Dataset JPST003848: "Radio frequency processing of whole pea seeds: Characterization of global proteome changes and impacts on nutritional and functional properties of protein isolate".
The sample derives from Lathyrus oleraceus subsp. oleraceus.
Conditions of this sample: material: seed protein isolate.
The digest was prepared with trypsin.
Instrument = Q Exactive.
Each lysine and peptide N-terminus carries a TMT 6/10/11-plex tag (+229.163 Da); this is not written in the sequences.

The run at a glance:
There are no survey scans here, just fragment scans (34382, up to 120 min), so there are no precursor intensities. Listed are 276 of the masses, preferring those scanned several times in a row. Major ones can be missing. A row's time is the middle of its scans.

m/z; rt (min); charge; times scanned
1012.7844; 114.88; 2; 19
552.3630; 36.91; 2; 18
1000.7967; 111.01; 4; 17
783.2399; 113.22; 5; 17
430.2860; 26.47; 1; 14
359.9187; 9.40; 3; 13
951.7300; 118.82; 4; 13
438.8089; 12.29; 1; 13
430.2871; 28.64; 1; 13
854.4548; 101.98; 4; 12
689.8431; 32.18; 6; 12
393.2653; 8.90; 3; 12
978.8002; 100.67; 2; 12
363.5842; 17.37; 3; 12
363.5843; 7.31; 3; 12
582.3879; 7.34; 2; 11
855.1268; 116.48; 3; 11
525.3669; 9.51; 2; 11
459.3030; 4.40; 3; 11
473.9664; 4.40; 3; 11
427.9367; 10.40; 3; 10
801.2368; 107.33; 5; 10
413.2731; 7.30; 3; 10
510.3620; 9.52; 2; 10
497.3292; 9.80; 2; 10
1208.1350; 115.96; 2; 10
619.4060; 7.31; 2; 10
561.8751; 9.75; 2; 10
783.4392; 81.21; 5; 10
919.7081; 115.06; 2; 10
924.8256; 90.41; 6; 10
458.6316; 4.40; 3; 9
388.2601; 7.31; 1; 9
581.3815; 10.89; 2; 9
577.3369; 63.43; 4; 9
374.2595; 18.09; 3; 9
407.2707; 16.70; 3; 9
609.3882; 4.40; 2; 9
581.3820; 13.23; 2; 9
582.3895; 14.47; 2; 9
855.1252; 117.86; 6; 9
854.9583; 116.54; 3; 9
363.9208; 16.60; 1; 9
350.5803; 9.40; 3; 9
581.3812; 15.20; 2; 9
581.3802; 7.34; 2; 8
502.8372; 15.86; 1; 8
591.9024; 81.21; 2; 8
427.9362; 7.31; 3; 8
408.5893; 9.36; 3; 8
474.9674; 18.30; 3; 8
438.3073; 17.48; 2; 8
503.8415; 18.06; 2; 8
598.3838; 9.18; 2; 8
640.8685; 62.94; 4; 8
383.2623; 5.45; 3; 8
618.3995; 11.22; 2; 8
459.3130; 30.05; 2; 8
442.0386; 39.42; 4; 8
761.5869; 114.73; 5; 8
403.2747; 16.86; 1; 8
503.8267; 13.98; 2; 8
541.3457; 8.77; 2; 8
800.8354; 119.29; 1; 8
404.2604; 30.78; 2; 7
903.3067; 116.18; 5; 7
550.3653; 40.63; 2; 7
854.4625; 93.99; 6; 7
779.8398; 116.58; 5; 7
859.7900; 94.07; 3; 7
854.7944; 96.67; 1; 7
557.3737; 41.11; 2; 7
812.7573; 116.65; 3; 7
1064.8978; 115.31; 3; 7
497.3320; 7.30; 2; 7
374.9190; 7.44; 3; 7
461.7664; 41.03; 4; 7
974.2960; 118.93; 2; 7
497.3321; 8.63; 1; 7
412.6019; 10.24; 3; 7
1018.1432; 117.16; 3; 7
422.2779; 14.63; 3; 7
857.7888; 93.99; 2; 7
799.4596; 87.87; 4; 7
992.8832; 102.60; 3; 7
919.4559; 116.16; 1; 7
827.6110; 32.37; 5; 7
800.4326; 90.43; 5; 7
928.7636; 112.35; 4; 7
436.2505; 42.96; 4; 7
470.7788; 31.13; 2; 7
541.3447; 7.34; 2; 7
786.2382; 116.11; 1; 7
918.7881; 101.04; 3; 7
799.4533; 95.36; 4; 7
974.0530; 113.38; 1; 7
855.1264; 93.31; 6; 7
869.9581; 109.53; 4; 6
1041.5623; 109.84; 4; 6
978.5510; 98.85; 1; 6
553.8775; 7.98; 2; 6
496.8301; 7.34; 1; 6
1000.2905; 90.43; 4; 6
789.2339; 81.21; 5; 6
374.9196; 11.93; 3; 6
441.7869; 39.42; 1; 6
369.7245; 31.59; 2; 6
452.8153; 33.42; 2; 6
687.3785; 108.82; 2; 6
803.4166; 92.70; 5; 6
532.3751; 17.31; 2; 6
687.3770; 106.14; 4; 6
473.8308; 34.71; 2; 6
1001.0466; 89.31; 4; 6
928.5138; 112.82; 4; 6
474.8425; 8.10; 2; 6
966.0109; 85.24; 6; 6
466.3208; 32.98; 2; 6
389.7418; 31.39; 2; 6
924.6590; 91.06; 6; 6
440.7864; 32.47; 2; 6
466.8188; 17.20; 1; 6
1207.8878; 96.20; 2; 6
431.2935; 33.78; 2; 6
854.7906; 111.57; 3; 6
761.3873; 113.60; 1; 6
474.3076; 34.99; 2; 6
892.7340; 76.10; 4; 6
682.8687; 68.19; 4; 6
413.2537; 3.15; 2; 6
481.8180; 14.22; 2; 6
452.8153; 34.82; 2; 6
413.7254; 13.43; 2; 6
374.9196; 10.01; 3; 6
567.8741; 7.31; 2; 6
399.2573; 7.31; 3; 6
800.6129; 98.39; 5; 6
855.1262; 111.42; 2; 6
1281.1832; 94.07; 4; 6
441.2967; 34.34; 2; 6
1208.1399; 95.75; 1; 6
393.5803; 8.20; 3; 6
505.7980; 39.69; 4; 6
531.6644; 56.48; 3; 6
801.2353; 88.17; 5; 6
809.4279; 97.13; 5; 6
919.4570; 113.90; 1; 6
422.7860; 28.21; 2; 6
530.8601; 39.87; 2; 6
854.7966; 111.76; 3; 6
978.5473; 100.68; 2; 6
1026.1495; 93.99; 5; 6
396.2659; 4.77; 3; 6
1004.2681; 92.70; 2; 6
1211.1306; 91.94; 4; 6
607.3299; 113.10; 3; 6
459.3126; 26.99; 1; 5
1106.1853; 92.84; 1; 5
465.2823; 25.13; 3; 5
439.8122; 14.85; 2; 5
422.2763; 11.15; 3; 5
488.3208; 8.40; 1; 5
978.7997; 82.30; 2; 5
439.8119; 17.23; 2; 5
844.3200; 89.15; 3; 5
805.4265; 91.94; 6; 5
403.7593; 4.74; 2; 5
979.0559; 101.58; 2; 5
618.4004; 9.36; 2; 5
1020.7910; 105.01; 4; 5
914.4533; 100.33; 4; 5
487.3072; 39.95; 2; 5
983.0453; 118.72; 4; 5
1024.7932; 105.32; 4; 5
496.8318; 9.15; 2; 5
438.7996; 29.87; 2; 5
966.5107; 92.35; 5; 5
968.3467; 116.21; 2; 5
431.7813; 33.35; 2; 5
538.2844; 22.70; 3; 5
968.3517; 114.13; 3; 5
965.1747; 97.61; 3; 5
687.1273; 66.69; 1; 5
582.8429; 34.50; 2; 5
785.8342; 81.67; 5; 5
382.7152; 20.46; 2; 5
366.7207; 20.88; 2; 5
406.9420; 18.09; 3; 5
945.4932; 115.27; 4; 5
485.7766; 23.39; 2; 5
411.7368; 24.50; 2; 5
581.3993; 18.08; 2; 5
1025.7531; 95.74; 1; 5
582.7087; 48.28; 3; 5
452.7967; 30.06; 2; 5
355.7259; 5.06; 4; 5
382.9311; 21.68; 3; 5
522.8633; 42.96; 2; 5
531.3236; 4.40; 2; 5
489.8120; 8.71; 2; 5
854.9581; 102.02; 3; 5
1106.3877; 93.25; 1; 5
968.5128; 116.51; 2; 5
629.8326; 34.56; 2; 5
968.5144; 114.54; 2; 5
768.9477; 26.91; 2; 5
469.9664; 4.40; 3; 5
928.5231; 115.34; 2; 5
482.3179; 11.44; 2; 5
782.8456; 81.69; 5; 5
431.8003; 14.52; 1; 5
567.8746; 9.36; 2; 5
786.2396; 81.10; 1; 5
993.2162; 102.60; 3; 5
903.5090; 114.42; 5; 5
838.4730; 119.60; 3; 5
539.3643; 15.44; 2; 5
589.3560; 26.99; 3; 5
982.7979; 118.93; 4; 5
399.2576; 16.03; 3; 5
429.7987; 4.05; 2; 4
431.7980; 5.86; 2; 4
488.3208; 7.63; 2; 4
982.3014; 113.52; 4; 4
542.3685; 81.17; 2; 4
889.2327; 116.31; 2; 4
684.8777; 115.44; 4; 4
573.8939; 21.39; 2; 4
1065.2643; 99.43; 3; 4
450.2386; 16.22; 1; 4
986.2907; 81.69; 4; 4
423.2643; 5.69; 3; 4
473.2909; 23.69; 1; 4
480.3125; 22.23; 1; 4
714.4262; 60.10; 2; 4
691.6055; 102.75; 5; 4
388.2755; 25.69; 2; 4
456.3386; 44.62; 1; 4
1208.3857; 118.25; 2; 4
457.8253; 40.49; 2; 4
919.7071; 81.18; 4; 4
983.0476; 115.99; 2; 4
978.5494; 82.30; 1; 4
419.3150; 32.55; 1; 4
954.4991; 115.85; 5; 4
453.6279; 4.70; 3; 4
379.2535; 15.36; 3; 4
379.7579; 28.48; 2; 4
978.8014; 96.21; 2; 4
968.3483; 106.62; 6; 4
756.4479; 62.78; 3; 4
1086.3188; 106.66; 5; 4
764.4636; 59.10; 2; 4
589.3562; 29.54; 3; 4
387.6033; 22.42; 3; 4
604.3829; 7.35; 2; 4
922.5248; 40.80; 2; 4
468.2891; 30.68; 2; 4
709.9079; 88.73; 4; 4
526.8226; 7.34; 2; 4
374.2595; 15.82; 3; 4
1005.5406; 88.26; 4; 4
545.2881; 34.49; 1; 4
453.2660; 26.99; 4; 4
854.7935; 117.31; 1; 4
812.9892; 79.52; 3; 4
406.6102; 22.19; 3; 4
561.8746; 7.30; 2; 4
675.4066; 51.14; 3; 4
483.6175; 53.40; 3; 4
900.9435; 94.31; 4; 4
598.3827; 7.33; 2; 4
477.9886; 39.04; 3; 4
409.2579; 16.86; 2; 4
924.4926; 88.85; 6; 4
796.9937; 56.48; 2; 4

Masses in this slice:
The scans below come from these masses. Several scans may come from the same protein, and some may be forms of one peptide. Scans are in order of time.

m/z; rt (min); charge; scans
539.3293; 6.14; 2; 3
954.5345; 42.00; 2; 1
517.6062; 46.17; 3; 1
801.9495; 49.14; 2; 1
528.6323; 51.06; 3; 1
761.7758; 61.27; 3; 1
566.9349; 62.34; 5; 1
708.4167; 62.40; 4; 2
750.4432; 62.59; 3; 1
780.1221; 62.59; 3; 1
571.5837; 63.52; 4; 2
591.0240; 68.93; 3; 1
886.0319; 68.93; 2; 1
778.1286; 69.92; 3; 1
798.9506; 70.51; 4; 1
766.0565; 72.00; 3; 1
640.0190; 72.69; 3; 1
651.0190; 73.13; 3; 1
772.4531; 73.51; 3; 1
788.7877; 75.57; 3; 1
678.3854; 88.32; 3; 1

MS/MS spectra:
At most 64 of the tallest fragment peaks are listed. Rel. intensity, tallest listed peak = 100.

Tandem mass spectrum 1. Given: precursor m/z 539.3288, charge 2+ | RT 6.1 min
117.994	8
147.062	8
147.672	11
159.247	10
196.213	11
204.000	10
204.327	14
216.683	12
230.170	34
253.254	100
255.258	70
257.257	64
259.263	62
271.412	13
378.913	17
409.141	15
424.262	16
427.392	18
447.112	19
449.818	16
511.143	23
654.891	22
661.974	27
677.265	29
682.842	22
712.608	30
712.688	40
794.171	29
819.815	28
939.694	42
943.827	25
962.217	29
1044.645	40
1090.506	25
Assignments: no assignments
Likeliest peptide: none found

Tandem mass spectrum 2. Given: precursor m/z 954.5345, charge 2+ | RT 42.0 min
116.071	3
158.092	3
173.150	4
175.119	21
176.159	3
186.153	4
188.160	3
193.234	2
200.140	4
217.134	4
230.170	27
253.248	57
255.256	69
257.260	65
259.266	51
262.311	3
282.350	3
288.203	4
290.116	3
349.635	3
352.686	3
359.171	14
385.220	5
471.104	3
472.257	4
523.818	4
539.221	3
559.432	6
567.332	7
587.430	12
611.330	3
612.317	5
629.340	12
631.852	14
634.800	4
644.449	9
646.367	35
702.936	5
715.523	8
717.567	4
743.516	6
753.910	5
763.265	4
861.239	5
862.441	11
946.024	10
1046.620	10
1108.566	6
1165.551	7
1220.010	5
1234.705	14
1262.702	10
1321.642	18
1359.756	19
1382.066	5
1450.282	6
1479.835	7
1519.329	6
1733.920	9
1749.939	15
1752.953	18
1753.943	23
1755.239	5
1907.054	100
Assignments:
m/z 175.119: y1
m/z 288.203: y2
m/z 646.367: y5
m/z 862.441: y7
m/z 1165.551: y10
m/z 1321.642: y12
m/z 587.430: b1
m/z 644.449: b2
m/z 743.516: b3
m/z 1046.620: b6
m/z 523.818: b6^2+
m/z 567.332: b7^2+
m/z 1262.702: b8
m/z 631.852: b8^2+
m/z 1359.756: b9
m/z 753.910: b10^2+
m/z 158.092: y1-17
m/z 385.220: y3-17
m/z 629.340: y5-17
m/z 559.432: a1
m/z 715.523: a3
m/z 1234.705: a8
m/z 946.024: precursor-17^2+
m/z 359.171: int(PFN)
m/z 472.257: int(PFNL)
m/z 230.170: whole tag
Likeliest peptide: KGVSSESEPFNLR, 0.99

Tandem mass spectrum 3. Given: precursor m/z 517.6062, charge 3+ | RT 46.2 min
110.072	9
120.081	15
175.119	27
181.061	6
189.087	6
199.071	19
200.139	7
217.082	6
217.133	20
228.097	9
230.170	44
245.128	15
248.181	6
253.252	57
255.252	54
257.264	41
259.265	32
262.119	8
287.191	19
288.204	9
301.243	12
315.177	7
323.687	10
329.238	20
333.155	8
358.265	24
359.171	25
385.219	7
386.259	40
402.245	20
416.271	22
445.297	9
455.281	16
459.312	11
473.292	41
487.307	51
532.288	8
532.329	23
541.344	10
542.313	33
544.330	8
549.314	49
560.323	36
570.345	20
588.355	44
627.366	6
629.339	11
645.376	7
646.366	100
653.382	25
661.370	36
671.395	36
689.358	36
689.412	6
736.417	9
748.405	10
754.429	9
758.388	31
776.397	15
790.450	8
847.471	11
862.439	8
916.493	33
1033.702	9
Relative to scan 2, the neutral mass is about 357.26 Da lighter. Shared peaks include that scan's y1, y2, y5 and y7. Shifted by that mass: scan 2's b2 to 287.191 (b1 here), b3 to 386.259 (b2 here).
Assignments:
m/z 175.119: y1
m/z 288.204: y2
m/z 402.245: y3
m/z 549.314: y4
m/z 646.366: y5
m/z 323.687: y5^2+
m/z 862.439: y7
m/z 287.191: b1
m/z 386.259: b2
m/z 473.292: b3
m/z 560.323: b4
m/z 776.397: b6
m/z 385.219: y3-17
m/z 532.288: y4-17
m/z 629.339: y5-17
m/z 315.177: y5-17^2+
m/z 455.281: b3-18
m/z 542.313: b4-18
m/z 758.388: b6-18
m/z 358.265: a2
m/z 445.297: a3
m/z 532.329: a4
m/z 748.405: a6
m/z 189.087: int(SE-28)
m/z 199.071: int(SE-18)
m/z 217.082: int(SE)
m/z 217.133: int(PF-28)
m/z 245.128: int(PF)
m/z 262.119: int(FN)
m/z 359.171: int(PFN)
m/z 120.081: imm(F)
m/z 230.170: whole tag
Likeliest peptide: GVSSESEPFNLR, 0.99

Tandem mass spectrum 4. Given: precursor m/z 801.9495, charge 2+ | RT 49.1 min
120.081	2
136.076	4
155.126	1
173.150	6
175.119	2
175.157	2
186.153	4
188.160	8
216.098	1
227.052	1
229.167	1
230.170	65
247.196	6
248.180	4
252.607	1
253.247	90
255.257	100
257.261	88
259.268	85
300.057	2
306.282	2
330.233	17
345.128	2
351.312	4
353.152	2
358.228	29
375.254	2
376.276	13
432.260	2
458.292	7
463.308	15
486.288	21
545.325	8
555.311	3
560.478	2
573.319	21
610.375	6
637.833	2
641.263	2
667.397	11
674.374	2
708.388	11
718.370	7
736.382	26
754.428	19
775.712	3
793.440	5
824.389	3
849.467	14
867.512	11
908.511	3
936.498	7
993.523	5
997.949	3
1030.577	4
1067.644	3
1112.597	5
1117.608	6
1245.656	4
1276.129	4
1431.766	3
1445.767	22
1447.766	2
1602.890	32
Assignments:
m/z 376.276: y1
m/z 463.308: y2
m/z 610.375: y3
m/z 667.397: y4
m/z 754.428: y5
m/z 867.512: y6
m/z 1030.577: y7
m/z 1117.608: y8
m/z 1245.656: y9
m/z 358.228: b1
m/z 486.288: b2
m/z 573.319: b3
m/z 736.382: b4
m/z 849.467: b5
m/z 936.498: b6
m/z 993.523: b7
m/z 555.311: b3-18
m/z 718.370: b4-18
m/z 330.233: a1
m/z 458.292: a2
m/z 545.325: a3
m/z 708.388: a4
m/z 793.440: precursor-17^2+
m/z 1602.890: precursor
m/z 120.081: imm(F)
m/z 136.076: imm(Y)
m/z 230.170: whole tag
Likeliest peptide: QQSYLSGFSK, 0.99

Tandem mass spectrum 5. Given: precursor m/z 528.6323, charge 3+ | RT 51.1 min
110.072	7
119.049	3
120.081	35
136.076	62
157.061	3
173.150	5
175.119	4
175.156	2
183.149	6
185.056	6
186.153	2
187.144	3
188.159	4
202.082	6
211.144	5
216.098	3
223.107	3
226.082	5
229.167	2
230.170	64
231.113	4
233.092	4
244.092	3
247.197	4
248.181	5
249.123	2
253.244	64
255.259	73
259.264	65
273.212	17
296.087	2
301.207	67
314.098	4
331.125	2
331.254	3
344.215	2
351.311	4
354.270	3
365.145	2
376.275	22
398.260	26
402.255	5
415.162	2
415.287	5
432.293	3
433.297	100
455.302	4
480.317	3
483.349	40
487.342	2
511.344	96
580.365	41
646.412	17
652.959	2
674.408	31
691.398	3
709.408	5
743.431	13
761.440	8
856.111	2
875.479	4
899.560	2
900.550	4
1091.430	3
Assignments:
m/z 376.275: y1
m/z 433.297: y2
m/z 580.365: y3
m/z 709.408: y4
m/z 301.207: b1
m/z 398.260: b2
m/z 511.344: b3
m/z 674.408: b4
m/z 761.440: b5
m/z 875.479: b6
m/z 415.287: y2-18
m/z 691.398: y4-18
m/z 743.431: b5-18
m/z 273.212: a1
m/z 483.349: a3
m/z 646.412: a4
m/z 183.149: int(PI-28)
m/z 202.082: int(SN)
m/z 211.144: int(PI)
m/z 216.098: int(NE-28)
m/z 226.082: int(NE-18)
m/z 244.092: int(NE)
m/z 331.125: int(SNE)
m/z 365.145: int(YSN)
m/z 120.081: imm(F)
m/z 136.076: imm(Y)
m/z 230.170: whole tag
Likeliest peptide: APIYSNEFGK, 0.99

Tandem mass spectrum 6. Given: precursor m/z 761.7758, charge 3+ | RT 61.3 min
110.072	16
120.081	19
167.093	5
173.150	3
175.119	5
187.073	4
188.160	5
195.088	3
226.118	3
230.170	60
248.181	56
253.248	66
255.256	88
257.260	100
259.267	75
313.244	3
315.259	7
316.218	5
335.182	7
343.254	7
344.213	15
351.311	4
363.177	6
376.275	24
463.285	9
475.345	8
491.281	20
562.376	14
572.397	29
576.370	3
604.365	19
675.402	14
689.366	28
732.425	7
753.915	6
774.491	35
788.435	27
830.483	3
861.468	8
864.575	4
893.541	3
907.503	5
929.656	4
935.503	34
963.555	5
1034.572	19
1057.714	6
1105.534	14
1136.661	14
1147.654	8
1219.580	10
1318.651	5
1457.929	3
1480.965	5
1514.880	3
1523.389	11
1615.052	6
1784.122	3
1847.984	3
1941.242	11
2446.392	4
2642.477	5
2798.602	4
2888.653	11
Assignments:
m/z 376.275: y1
m/z 475.345: y2
m/z 562.376: y3
m/z 774.491: y5
m/z 1136.661: y9
m/z 343.254: b1
m/z 689.366: b5
m/z 788.435: b6
m/z 935.503: b7
m/z 1034.572: b8
m/z 1147.654: b9
m/z 861.468: b15^2+
m/z 893.541: y6-18
m/z 315.259: a1
m/z 907.503: a7
m/z 226.118: int(PAG)
m/z 363.177: int(PAGH)
m/z 110.072: imm(H)
m/z 120.081: imm(F)
m/z 230.170: whole tag
Likeliest peptide: LSSGDVFVIPAGHP(ox)VSVK, 0.70

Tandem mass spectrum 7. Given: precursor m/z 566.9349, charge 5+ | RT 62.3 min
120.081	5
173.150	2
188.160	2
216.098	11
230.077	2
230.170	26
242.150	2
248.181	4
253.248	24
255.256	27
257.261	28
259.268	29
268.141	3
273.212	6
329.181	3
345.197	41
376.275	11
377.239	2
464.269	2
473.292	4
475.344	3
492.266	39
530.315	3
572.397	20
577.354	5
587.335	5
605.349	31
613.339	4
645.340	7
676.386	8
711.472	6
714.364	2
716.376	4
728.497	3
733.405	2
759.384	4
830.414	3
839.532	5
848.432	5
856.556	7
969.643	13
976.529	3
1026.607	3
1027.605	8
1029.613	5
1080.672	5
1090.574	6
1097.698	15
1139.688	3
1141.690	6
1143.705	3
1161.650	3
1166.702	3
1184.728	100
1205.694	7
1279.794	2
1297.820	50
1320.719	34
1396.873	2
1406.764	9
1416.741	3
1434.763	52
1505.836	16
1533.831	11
Assignments:
m/z 376.275: y1
m/z 475.344: y2
m/z 572.397: y3
m/z 728.497: y4
m/z 856.556: y5
m/z 969.643: y6
m/z 1097.698: y7
m/z 1184.728: y8
m/z 1297.820: y9
m/z 1396.873: y10
m/z 345.197: b1
m/z 492.266: b2
m/z 605.349: b3
m/z 676.386: b4
m/z 733.405: b5
m/z 848.432: b6
m/z 1205.694: b7
m/z 1320.719: b8
m/z 1434.763: b9
m/z 1533.831: b10
m/z 711.472: y4-17
m/z 839.532: y5-17
m/z 1080.672: y7-17
m/z 1279.794: y9-18
m/z 587.335: b3-18
m/z 716.376: b5-17
m/z 1416.741: b9-18
m/z 464.269: a2
m/z 577.354: a3
m/z 1406.764: a9
m/z 1505.836: a10
m/z 216.098: int(SQ)
m/z 230.077: int(DN)
m/z 242.150: int(QI)
m/z 329.181: int(ISQ)
m/z 473.292: int(DK)
m/z 530.315: int(GDK)
m/z 645.340: int(GDKD)
m/z 120.081: imm(F)
m/z 230.170: whole tag
Likeliest peptide: N(deam)FLAGDKDNVISQIQRPVK, 0.99

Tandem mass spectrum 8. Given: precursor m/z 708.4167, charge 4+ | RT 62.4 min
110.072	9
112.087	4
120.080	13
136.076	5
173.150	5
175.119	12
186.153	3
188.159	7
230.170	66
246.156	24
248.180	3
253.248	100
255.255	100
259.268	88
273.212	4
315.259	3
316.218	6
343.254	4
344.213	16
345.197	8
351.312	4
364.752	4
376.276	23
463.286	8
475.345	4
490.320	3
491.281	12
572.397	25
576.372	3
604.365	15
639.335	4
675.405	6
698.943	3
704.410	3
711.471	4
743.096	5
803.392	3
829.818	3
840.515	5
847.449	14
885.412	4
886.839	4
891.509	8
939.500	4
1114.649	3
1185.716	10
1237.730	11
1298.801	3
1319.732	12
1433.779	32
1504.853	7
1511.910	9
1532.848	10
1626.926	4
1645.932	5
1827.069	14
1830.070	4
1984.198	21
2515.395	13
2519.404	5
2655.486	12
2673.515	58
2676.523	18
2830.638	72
Same neutral mass as scan 7, at another charge and at about the same time. A modification may sit on another residue here, which would move the fragments between the two sites. Recurring here: that scan's y1, y2 and y3.
Assignments:
m/z 376.276: y1
m/z 475.345: y2
m/z 572.397: y3
m/z 364.752: y4^2+
m/z 1185.716: y8
m/z 1298.801: y9
m/z 1511.910: y11
m/z 1626.926: y12
m/z 1984.198: y13
m/z 743.096: y16^3+
m/z 829.818: y18^3+
m/z 344.213: b1
m/z 491.281: b2
m/z 604.365: b3
m/z 675.405: b4
m/z 847.449: b6
m/z 1319.732: b8
m/z 1433.779: b9
m/z 1532.848: b10
m/z 1645.932: b11
m/z 711.471: y4-17
m/z 840.515: y5-17
m/z 316.218: a1
m/z 463.286: a2
m/z 576.372: a3
m/z 1504.853: a10
m/z 2830.638: precursor
m/z 112.087: imm(R-17)
m/z 120.080: imm(F)
m/z 230.170: whole tag
Likeliest peptide: NFLAGDKDNVISQIQ(deam)RPVK, 0.90; alternatively NFLAGDKDNVISQ(deam)IQRPVK, 0.05
These differ only in where the modification sits.

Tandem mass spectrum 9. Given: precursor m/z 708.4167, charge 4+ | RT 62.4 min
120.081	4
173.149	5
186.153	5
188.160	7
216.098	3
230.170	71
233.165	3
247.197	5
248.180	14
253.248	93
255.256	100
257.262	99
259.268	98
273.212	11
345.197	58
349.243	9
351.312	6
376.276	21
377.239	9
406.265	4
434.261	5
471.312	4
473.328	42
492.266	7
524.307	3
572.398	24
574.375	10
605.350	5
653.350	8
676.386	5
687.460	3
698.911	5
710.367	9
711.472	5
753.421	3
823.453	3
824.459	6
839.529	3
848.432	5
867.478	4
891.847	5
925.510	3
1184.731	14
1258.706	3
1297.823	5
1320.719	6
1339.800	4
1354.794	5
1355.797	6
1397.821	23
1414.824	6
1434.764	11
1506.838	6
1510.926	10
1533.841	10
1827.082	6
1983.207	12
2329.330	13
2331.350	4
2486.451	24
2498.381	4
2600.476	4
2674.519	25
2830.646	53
The same neutral mass as scan 7, at another charge and at about the same time. Recurring here: scan 7's b6, b8, b9, b10, y1, y3, y8 and y9.
Assignments:
m/z 376.276: y1
m/z 572.398: y3
m/z 1184.731: y8
m/z 1297.823: y9
m/z 1510.926: y11
m/z 1983.207: y13
m/z 2486.451: y18
m/z 345.197: b1
m/z 492.266: b2
m/z 605.350: b3
m/z 676.386: b4
m/z 848.432: b6
m/z 1320.719: b8
m/z 1434.764: b9
m/z 1533.841: b10
m/z 867.478: b12^2+
m/z 711.472: y4-17
m/z 839.529: y5-17
m/z 2830.646: precursor
m/z 120.081: imm(F)
m/z 230.170: whole tag
Likeliest peptide: N(deam)FLAGDKDNVISQIQRPVK, 0.98

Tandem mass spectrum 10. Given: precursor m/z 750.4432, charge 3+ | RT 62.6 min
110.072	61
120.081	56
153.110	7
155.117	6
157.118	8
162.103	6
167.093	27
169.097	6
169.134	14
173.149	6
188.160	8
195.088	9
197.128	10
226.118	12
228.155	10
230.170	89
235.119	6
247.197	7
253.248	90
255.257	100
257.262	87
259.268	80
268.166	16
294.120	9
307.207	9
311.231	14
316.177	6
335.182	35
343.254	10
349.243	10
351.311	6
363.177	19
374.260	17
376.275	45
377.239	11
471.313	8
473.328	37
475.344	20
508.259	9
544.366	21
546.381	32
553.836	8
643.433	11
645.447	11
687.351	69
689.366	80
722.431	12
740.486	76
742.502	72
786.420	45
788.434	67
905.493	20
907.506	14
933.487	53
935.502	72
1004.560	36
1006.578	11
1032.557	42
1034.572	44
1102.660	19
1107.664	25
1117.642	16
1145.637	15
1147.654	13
Assignments:
m/z 376.275: y1
m/z 475.344: y2
m/z 544.366: y3
m/z 643.433: y4
m/z 740.486: y5
m/z 1102.660: y9
m/z 343.254: b1
m/z 689.366: b5
m/z 788.434: b6
m/z 935.502: b7
m/z 1034.572: b8
m/z 1147.654: b9
m/z 722.431: y12-18^2+
m/z 907.506: a7
m/z 1006.578: a8
m/z 226.118: int(PAG)
m/z 268.166: int(VS(-h2o)V)
m/z 363.177: int(PAGH)
m/z 110.072: imm(H)
m/z 120.081: imm(F)
m/z 230.170: whole tag
Likeliest peptide: LSSGDVFVIPAGHPVS(-h2o)VK, 0.90

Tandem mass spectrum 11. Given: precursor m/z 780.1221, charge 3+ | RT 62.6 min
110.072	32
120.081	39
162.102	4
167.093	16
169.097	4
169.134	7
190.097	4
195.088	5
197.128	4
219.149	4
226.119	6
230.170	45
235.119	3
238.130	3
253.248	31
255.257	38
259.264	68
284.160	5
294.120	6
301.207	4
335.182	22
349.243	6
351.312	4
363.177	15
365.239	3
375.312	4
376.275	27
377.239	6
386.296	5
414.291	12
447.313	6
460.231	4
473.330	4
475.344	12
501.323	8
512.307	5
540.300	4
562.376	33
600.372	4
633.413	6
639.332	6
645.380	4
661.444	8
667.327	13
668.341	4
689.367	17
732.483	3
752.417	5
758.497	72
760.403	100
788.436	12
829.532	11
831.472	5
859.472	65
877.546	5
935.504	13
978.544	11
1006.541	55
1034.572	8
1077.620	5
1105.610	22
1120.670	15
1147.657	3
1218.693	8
Relative to scan 10, this peptide measures about 89.04 Da heavier. The peaks in common include that scan's b5, b6, b7, b8 and b9. Shifted by that mass: that scan's y3 to 633.413 (y4 here), y4 to 732.483 (y5 here), y5 to 829.532 (y6 here).
Assignments:
m/z 447.313: y2
m/z 633.413: y4
m/z 732.483: y5
m/z 829.532: y6
m/z 512.307: y8^2+
m/z 689.367: b5
m/z 788.436: b6
m/z 935.504: b7
m/z 1034.572: b8
m/z 1147.657: b9
m/z 1077.620: y9-17
m/z 110.072: imm(H)
m/z 120.081: imm(F)
m/z 230.170: whole tag
Likeliest peptide: LSSGDVFVIPAGHPVSVKA, 0.85; alternatively LSSGDVFVIAPGHPVSVKA, 0.10
These differ by one swap of neighbours.

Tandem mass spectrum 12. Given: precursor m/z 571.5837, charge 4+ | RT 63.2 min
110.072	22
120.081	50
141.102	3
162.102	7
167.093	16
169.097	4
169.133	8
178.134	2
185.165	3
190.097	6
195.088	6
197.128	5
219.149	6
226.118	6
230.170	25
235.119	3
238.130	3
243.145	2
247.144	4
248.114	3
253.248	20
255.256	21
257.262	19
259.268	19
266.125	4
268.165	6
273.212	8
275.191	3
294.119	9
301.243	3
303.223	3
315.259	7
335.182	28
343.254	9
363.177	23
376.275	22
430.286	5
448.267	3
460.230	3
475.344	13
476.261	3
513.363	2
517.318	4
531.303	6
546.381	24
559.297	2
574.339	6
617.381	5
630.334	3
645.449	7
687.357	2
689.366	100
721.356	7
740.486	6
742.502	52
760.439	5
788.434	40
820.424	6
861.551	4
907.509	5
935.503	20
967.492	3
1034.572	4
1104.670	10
Assignments:
m/z 376.275: y1
m/z 475.344: y2
m/z 343.254: b1
m/z 430.286: b2
m/z 517.318: b3
m/z 574.339: b4
m/z 689.366: b5
m/z 788.434: b6
m/z 935.503: b7
m/z 1034.572: b8
m/z 740.486: y5-18
m/z 315.259: a1
m/z 760.439: a6
m/z 907.509: a7
m/z 141.102: int(PA-28)
m/z 169.097: int(PA)
m/z 169.133: int(PV-28)
m/z 197.128: int(PV)
m/z 219.149: int(VF-28)
m/z 226.118: int(PAG)
m/z 247.144: int(VF)
m/z 110.072: imm(H)
m/z 120.081: imm(F)
m/z 230.170: whole tag
Likeliest peptide: LSSGDVFVIPAGH(ox)PVSVK, 0.35; alternatively LSSGDVFVIP(ox)AGHPVSVK, 0.30; alternatively LSSGDVFVIPAGHP(ox)VSVK, 0.05
These differ only in where the modification sits.

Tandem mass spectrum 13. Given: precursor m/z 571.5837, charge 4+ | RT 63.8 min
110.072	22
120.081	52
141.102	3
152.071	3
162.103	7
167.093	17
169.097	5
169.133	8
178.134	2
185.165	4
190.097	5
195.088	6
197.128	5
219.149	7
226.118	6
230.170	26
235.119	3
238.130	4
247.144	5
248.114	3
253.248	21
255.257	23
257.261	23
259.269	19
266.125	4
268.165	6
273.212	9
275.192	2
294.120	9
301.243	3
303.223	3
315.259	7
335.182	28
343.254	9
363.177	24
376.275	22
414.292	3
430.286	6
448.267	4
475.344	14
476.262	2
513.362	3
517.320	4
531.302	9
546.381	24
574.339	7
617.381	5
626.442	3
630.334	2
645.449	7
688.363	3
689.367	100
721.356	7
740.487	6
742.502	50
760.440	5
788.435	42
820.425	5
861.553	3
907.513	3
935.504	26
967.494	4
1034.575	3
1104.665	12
Assignments:
m/z 376.275: y1
m/z 475.344: y2
m/z 343.254: b1
m/z 430.286: b2
m/z 517.320: b3
m/z 574.339: b4
m/z 689.367: b5
m/z 788.435: b6
m/z 935.504: b7
m/z 1034.575: b8
m/z 740.487: y5-18
m/z 315.259: a1
m/z 760.440: a6
m/z 907.513: a7
m/z 141.102: int(PA-28)
m/z 169.097: int(PA)
m/z 169.133: int(PV-28)
m/z 197.128: int(PV)
m/z 219.149: int(VF-28)
m/z 226.118: int(PAG)
m/z 247.144: int(VF)
m/z 110.072: imm(H)
m/z 120.081: imm(F)
m/z 230.170: whole tag
Likeliest peptide: LSSGDVFVIPAGH(ox)PVSVK, 0.35; alternatively LSSGDVFVIP(ox)AGHPVSVK, 0.30; alternatively LSSGDVFVIPAGHP(ox)VSVK, 0.05
These differ only in where the modification sits.

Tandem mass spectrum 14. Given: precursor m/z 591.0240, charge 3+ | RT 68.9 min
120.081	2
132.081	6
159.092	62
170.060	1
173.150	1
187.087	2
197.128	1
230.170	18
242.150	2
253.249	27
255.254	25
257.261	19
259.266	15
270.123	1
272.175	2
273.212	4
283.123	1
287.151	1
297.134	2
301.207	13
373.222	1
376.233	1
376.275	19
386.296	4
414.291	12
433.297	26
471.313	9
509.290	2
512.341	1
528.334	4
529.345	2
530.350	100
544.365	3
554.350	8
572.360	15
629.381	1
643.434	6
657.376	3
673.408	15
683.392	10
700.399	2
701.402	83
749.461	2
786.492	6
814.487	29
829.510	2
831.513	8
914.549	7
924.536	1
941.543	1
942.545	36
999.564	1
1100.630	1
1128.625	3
Assignments:
m/z 376.275: y1
m/z 433.297: y2
m/z 530.350: y3
m/z 643.434: y4
m/z 829.510: y5
m/z 301.207: b1
m/z 414.291: b2
m/z 471.313: b3
m/z 572.360: b4
m/z 701.402: b5
m/z 814.487: b6
m/z 942.545: b7
m/z 1128.625: b8
m/z 512.341: y3-18
m/z 554.350: b4-18
m/z 683.392: b5-18
m/z 924.536: b7-18
m/z 273.212: a1
m/z 386.296: a2
m/z 544.365: a4
m/z 673.408: a5
m/z 786.492: a6
m/z 914.549: a7
m/z 1100.630: a8
m/z 242.150: int(IQ)
m/z 159.092: imm(W)
m/z 230.170: whole tag
Likeliest peptide: AIGTEIQWLPGK, 0.99

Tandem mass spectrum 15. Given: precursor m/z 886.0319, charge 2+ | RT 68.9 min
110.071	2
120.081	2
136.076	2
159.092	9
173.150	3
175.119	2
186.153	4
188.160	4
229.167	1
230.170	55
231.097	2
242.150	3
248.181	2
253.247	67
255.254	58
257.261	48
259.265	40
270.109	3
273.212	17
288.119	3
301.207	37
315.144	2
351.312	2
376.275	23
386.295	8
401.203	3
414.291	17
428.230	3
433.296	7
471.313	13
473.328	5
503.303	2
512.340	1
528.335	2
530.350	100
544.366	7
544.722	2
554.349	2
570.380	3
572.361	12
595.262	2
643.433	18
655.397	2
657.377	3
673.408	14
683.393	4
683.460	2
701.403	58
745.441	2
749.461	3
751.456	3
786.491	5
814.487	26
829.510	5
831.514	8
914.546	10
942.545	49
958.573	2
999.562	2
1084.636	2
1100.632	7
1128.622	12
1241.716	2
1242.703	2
Same neutral mass as scan 14, in a different charge state and at about the same time. The peaks in common include scan 14's b6, b7, b8, y1, y2, y3, y4 and y5.
Assignments:
m/z 376.275: y1
m/z 433.296: y2
m/z 530.350: y3
m/z 643.433: y4
m/z 829.510: y5
m/z 301.207: b1
m/z 414.291: b2
m/z 471.313: b3
m/z 572.361: b4
m/z 701.403: b5
m/z 814.487: b6
m/z 942.545: b7
m/z 1128.622: b8
m/z 1241.716: b9
m/z 512.340: y3-18
m/z 554.349: b4-18
m/z 683.393: b5-18
m/z 273.212: a1
m/z 386.295: a2
m/z 544.366: a4
m/z 673.408: a5
m/z 786.491: a6
m/z 914.546: a7
m/z 1100.632: a8
m/z 231.097: int(TE)
m/z 242.150: int(IQ)
m/z 270.109: int(GTE-18)
m/z 288.119: int(GTE)
m/z 315.144: int(QW)
m/z 401.203: int(IGTE)
m/z 428.230: int(IQW)
m/z 159.092: imm(W)
m/z 230.170: whole tag
Likeliest peptide: AIGTEIQWLPGK, 0.99

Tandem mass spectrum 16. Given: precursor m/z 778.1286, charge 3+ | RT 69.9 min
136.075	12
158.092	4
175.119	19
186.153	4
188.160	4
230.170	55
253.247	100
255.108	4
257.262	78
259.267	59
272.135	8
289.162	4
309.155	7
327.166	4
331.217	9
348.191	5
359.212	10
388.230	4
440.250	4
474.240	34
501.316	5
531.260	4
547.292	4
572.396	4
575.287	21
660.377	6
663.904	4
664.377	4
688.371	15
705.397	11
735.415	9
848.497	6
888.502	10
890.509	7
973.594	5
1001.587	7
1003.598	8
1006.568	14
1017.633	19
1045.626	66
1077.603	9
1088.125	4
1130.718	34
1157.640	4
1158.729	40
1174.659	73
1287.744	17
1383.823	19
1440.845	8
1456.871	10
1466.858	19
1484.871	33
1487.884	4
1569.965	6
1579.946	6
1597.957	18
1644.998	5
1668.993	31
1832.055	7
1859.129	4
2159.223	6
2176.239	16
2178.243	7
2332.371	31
Assignments:
m/z 175.119: y1
m/z 289.162: y2
m/z 388.230: y3
m/z 501.316: y4
m/z 664.377: y5
m/z 735.415: y6
m/z 848.497: y7
m/z 1006.568: y9
m/z 1077.603: y10
m/z 1174.659: y11
m/z 1287.744: y12
m/z 1644.998: y13
m/z 1859.129: y15
m/z 359.212: b1
m/z 474.240: b2
m/z 575.287: b3
m/z 688.371: b4
m/z 1045.626: b5
m/z 663.904: b8^2+
m/z 1383.823: b9
m/z 1484.871: b10
m/z 1597.957: b11
m/z 1668.993: b12
m/z 1832.055: b13
m/z 158.092: y1-17
m/z 272.135: y2-17
m/z 1157.640: y11-17
m/z 1466.858: b10-18
m/z 1579.946: b11-18
m/z 331.217: a1
m/z 547.292: a3
m/z 660.377: a4
m/z 1017.633: a5
m/z 1456.871: a10
m/z 1569.965: a11
m/z 2332.371: precursor
m/z 327.166: int(PAGT)
m/z 348.191: int(IAY)
m/z 440.250: int(PAGTI)
m/z 572.396: int(TIK)
m/z 136.075: imm(Y)
m/z 230.170: whole tag
Likeliest peptide: EDTIKLPAGTIAYLVNR, 0.99

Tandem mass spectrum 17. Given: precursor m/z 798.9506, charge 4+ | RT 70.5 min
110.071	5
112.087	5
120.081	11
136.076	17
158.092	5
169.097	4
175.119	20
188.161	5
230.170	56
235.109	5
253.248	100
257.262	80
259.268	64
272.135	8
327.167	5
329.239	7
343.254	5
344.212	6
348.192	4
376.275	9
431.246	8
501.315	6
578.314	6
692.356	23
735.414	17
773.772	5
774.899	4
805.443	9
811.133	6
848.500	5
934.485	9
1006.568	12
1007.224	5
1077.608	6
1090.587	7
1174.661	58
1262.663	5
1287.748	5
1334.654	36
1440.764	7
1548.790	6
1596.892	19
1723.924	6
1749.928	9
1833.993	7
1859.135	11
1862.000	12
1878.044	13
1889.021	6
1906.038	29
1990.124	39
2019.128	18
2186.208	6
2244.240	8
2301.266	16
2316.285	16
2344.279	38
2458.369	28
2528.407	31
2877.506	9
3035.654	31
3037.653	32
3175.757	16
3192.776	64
Against scan 16, this peptide measures about 860.41 Da heavier. Recurring here: that scan's y4, y6, y7, y9, y10, y11, y12 and y15. Moved by the same mass: that scan's b2 to 1334.654 (b9 here), b4 to 1548.790 (b11 here), b5 to 1906.038 (b12 here), b9 to 2244.240 (b16 here), b11 to 2458.369 (b18 here).
Assignments:
m/z 175.119: y1
m/z 501.315: y4
m/z 735.414: y6
m/z 848.500: y7
m/z 1006.568: y9
m/z 1077.608: y10
m/z 1174.661: y11
m/z 1287.748: y12
m/z 1859.135: y15
m/z 344.212: b1
m/z 431.246: b2
m/z 578.314: b3
m/z 692.356: b4
m/z 805.443: b5
m/z 934.485: b6
m/z 1090.587: b7
m/z 1334.654: b9
m/z 1548.790: b11
m/z 774.899: b11^2+
m/z 1906.038: b12
m/z 2019.128: b13
m/z 2244.240: b16
m/z 2458.369: b18
m/z 158.092: y1-17
m/z 272.135: y2-17
m/z 1889.021: b12-17
m/z 1878.044: a12
m/z 1596.892: precursor^2+
m/z 3192.776: precursor
m/z 327.167: int(PAGT)
m/z 348.192: int(IAY)
m/z 112.087: imm(R-17)
m/z 120.081: imm(F)
m/z 136.076: imm(Y)
m/z 230.170: whole tag
Likeliest peptide: NSFNLEREDTIKLPAGTIAYLVNR, 0.99

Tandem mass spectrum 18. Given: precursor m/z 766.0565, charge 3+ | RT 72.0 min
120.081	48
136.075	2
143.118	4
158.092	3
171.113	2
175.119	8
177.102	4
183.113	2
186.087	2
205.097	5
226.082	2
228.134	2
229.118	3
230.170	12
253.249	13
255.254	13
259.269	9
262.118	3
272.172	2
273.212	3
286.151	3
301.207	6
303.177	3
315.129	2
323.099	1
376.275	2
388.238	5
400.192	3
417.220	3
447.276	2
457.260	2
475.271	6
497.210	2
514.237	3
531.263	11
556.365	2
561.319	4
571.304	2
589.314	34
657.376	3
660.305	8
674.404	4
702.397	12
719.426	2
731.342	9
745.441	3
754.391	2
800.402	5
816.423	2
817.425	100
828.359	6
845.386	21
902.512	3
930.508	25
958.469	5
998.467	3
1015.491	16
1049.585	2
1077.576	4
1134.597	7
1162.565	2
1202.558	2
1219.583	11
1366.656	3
Assignments:
m/z 175.119: y1
m/z 303.177: y2
m/z 417.220: y3
m/z 531.263: y4
m/z 660.305: y5
m/z 731.342: y6
m/z 845.386: y7
m/z 958.469: y8
m/z 1015.491: y9
m/z 1162.565: y10
m/z 1219.583: y11
m/z 1366.656: y12
m/z 301.207: b1
m/z 388.238: b2
m/z 475.271: b3
m/z 589.314: b4
m/z 702.397: b5
m/z 817.425: b6
m/z 930.508: b7
m/z 1077.576: b8
m/z 1134.597: b9
m/z 158.092: y1-17
m/z 286.151: y2-17
m/z 400.192: y3-17
m/z 514.237: y4-17
m/z 828.359: y7-17
m/z 1202.558: y11-17
m/z 457.260: b3-18
m/z 571.304: b4-18
m/z 800.402: b6-17
m/z 273.212: a1
m/z 447.276: a3
m/z 561.319: a4
m/z 674.404: a5
m/z 902.512: a7
m/z 1049.585: a8
m/z 143.118: int(GI-28)
m/z 171.113: int(GI)
m/z 177.102: int(FG-28)
m/z 186.087: int(NA)
m/z 205.097: int(FG)
m/z 228.134: int(NL)
m/z 229.118: int(LD)
m/z 262.118: int(GFG)
m/z 315.129: int(NAE)
m/z 120.081: imm(F)
m/z 230.170: whole tag
Likeliest peptide: ASSNLDLFGFGINAENNQR, 0.99

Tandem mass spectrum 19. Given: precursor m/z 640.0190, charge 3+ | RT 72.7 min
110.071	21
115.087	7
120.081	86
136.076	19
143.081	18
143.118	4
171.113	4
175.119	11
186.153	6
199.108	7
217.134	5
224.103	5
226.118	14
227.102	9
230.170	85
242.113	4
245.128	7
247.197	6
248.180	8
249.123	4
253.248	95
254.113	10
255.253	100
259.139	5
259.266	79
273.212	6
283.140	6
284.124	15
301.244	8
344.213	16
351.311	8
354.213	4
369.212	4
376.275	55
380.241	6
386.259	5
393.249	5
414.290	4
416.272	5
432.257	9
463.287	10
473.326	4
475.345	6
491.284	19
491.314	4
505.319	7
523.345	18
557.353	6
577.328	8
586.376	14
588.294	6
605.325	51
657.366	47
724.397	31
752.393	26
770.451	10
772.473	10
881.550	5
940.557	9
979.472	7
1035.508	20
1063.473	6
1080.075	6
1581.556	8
Assignments:
m/z 175.119: y1
m/z 432.257: y4
m/z 657.366: y6
m/z 770.451: y7
m/z 940.557: y9
m/z 344.213: b1
m/z 491.284: b2
m/z 605.325: b3
m/z 752.393: b4
m/z 1035.508: b7
m/z 259.139: y2-17
m/z 588.294: b3-17
m/z 463.287: a2
m/z 577.328: a3
m/z 724.397: a4
m/z 283.140: int(PQG)
m/z 284.124: int(PEG)
m/z 120.081: imm(F)
m/z 230.170: whole tag
Likeliest peptide: NFNFPEGILPQGVTR, 0.99

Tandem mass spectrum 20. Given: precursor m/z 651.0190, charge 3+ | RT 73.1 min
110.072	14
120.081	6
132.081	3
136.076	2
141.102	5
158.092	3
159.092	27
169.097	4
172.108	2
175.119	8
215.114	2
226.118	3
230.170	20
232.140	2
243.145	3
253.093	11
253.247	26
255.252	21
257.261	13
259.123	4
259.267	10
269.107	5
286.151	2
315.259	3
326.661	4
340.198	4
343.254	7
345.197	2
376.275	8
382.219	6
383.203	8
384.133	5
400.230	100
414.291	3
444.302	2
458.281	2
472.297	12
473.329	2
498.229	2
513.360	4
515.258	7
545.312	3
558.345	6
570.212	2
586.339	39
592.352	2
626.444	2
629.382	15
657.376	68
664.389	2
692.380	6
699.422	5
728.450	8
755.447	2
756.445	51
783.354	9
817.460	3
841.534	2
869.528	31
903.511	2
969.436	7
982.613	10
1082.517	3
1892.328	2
Assignments:
m/z 175.119: y1
m/z 232.140: y2
m/z 400.230: y4
m/z 515.258: y5
m/z 326.661: y6^2+
m/z 783.354: y7
m/z 969.436: y8
m/z 1082.517: y9
m/z 343.254: b1
m/z 472.297: b2
m/z 586.339: b3
m/z 657.376: b4
m/z 756.445: b5
m/z 869.528: b6
m/z 982.613: b7
m/z 158.092: y1-17
m/z 215.114: y2-17
m/z 286.151: y3-17
m/z 382.219: y4-18
m/z 383.203: y4-17
m/z 498.229: y5-17
m/z 315.259: a1
m/z 444.302: a2
m/z 558.345: a3
m/z 629.382: a4
m/z 728.450: a5
m/z 841.534: a6
m/z 141.102: int(PA-28)
m/z 169.097: int(PA)
m/z 226.118: int(PAG)
m/z 253.093: int(HD)
m/z 269.107: int(MH)
m/z 384.133: int(MHD)
m/z 570.212: int(WMHD)
m/z 110.072: imm(H)
m/z 159.092: imm(W)
m/z 230.170: whole tag
Likeliest peptide: LENAVLLWMHDPAGR, 0.99

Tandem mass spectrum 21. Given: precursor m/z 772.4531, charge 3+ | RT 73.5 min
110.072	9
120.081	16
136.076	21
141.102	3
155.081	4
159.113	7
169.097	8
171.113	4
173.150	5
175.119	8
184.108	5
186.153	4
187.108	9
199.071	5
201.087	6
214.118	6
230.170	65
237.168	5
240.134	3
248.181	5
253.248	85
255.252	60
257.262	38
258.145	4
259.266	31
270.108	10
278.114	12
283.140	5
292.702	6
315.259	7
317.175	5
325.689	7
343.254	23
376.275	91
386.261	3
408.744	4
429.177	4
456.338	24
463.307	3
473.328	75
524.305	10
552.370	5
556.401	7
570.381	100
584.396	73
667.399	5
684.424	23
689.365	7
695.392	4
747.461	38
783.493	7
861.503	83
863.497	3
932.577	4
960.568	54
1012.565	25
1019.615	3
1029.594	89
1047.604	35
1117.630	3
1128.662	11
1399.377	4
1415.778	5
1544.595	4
Assignments:
m/z 376.275: y1
m/z 473.328: y2
m/z 237.168: y2^2+
m/z 570.381: y3
m/z 684.424: y4
m/z 783.493: y5
m/z 343.254: b1
m/z 456.338: b2
m/z 584.396: b3
m/z 747.461: b4
m/z 861.503: b5
m/z 960.568: b6
m/z 1047.604: b7
m/z 552.370: y3-18
m/z 667.399: y4-17
m/z 1029.594: b7-18
m/z 1128.662: b8-18
m/z 1415.778: b11-18
m/z 315.259: a1
m/z 556.401: a3
m/z 932.577: a6
m/z 1019.615: a7
m/z 159.113: int(VS-28)
m/z 169.097: int(VS-18)
m/z 171.113: int(VA)
m/z 187.108: int(VS)
m/z 201.087: int(AE)
m/z 214.118: int(NV)
m/z 240.134: int(SVA-18)
m/z 258.145: int(SVA)
m/z 278.114: int(YN)
m/z 136.076: imm(Y)
m/z 230.170: whole tag
Likeliest peptide: LLQYNVSVAESVVNPPK, 0.99

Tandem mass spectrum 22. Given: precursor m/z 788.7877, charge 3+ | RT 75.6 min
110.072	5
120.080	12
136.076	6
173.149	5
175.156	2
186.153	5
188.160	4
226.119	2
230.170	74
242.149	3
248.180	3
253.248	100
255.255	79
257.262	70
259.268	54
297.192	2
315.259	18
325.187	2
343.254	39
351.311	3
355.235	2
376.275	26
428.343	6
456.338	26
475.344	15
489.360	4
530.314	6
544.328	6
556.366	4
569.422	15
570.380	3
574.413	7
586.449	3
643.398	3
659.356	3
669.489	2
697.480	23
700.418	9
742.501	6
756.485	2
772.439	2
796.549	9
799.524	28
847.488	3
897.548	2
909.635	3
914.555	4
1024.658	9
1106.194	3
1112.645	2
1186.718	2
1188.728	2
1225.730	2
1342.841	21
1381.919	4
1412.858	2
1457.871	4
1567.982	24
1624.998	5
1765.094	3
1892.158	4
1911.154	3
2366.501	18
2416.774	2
Assignments:
m/z 376.275: y1
m/z 489.360: y2
m/z 530.314: b4
m/z 643.398: b5
m/z 700.418: b6
m/z 847.488: b7
m/z 120.080: imm(F)
m/z 136.076: imm(Y)
m/z 230.170: whole tag
Likeliest peptide: GTAALGFAQYVPNENLLK, 0.45
Looks chimeric with: LILQVIDKADGPAVVK/3 at m/z 789.51, with b2 456.338, y2 475.344, b3 569.422, y3 574.413, b4 697.480, y5 742.501, b5 796.549, y6 799.524, b6 909.635, y7 914.555, b7 1024.658, y9 1342.841, b8 1381.919, y10 1457.871, b10 1567.982, b11 1624.998, b14 1892.158

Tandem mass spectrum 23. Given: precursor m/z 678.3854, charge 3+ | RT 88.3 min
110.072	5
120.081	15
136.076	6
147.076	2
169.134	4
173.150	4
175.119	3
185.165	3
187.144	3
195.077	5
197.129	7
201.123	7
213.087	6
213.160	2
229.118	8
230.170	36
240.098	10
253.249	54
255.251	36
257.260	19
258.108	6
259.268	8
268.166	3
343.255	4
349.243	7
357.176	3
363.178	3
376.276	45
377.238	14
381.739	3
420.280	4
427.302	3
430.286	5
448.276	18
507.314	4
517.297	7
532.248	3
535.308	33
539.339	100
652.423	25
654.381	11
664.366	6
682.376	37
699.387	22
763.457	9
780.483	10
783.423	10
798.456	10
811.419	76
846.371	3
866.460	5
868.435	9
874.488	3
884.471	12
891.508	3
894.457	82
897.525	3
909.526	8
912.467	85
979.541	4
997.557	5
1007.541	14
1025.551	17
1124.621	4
Assignments:
m/z 376.276: y1
m/z 539.339: y2
m/z 652.423: y3
m/z 780.483: y4
m/z 909.526: y5
m/z 377.238: b1
m/z 448.276: b2
m/z 535.308: b3
m/z 682.376: b4
m/z 811.419: b5
m/z 912.467: b6
m/z 1025.551: b7
m/z 1124.621: b8
m/z 763.457: y4-17
m/z 891.508: y5-18
m/z 517.297: b3-18
m/z 664.366: b4-18
m/z 894.457: b6-18
m/z 1007.541: b7-18
m/z 349.243: a1
m/z 420.280: a2
m/z 507.314: a3
m/z 654.381: a4
m/z 783.423: a5
m/z 884.471: a6
m/z 997.557: a7
m/z 185.165: int(IV-28)
m/z 201.123: int(VE-28)
m/z 213.160: int(IV)
m/z 229.118: int(VE)
m/z 240.098: int(EQ-18)
m/z 258.108: int(EQ)
m/z 357.176: int(VEQ)
m/z 120.081: imm(F)
m/z 136.076: imm(Y)
m/z 230.170: whole tag
Likeliest peptide: FASFETIVEQIYK, 0.99

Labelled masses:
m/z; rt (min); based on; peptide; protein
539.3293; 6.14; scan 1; not assigned; -
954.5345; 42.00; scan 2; KGVSSESEPFNLR; a variant or close relative of Vicilin (P13918)
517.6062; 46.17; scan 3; GVSSESEPFNLR; a variant or close relative of Vicilin (P13918)
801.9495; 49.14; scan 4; QQSYLSGFSK; a variant or close relative of Vicilin (P13918)
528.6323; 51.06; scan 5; APIYSNEFGK; a variant or close relative of Vicilin (P13918)
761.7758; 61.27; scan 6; LSSGDVFVIPAGHP(ox)VSVK (uncertain); a variant or close relative of Vicilin (P13918), if the peptide is right
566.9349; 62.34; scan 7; N(deam)FLAGDKDNVISQIQRPVK; a variant or close relative of Vicilin (P13918)
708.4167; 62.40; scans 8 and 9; N(deam)FLAGDKDNVISQIQRPVK; a variant or close relative of Vicilin (P13918)
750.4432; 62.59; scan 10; LSSGDVFVIPAGHPVS(-h2o)VK; a variant or close relative of Vicilin (P13918)
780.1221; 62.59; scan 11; LSSGDVFVIPAGHPVSVKA; a variant or close relative of Vicilin (P13918)
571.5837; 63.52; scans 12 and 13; LSSGDVFVIPAGH(ox)PVSVK (only a guess); a variant or close relative of Vicilin (P13918), if the peptide is right
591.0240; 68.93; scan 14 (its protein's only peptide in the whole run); AIGTEIQWLPGK; Nucleosome assembly protein 1 (A0A9D5GYE0) (rests on one peptide)
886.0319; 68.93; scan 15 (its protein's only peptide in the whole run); AIGTEIQWLPGK; Nucleosome assembly protein 1 (A0A9D5GYE0) (rests on one peptide)
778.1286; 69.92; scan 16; EDTIKLPAGTIAYLVNR; a variant or close relative of Vicilin (P13918)
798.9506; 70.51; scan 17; NSFNLEREDTIKLPAGTIAYLVNR; a variant or close relative of Vicilin (P13918)
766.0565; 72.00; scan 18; ASSNLDLFGFGINAENNQR; a variant or close relative of Vicilin (P13918)
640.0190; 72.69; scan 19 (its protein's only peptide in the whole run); NFNFPEGILPQGVTR; Uncharacterized protein (A0A9D5A893) (rests on one peptide)
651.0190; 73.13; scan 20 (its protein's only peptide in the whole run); LENAVLLWMHDPAGR; Annexin (A0A9D4VGM5) (rests on one peptide)
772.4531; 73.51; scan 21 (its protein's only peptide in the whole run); LLQYNVSVAESVVNPPK; Beta-adaptin-like protein (A0A9D4WKR5) (rests on one peptide)
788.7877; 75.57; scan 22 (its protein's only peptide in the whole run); GTAALGFAQYVPNENLLK (only a guess); FTSH, if the peptide is right (rests on one peptide)
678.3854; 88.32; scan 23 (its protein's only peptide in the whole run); FASFETIVEQIYK; Mitochondrial phosphate carrier protein 3 (A0A9D5AZK3) (rests on one peptide)

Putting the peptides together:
- Scans 2, 3, 4, 5, 7, 8, 9, 10, 11, 16, 17 and 18: 10 peptides of Vicilin (P13918) or of its close relatives. Scans 6, 12 and 13 may belong here too.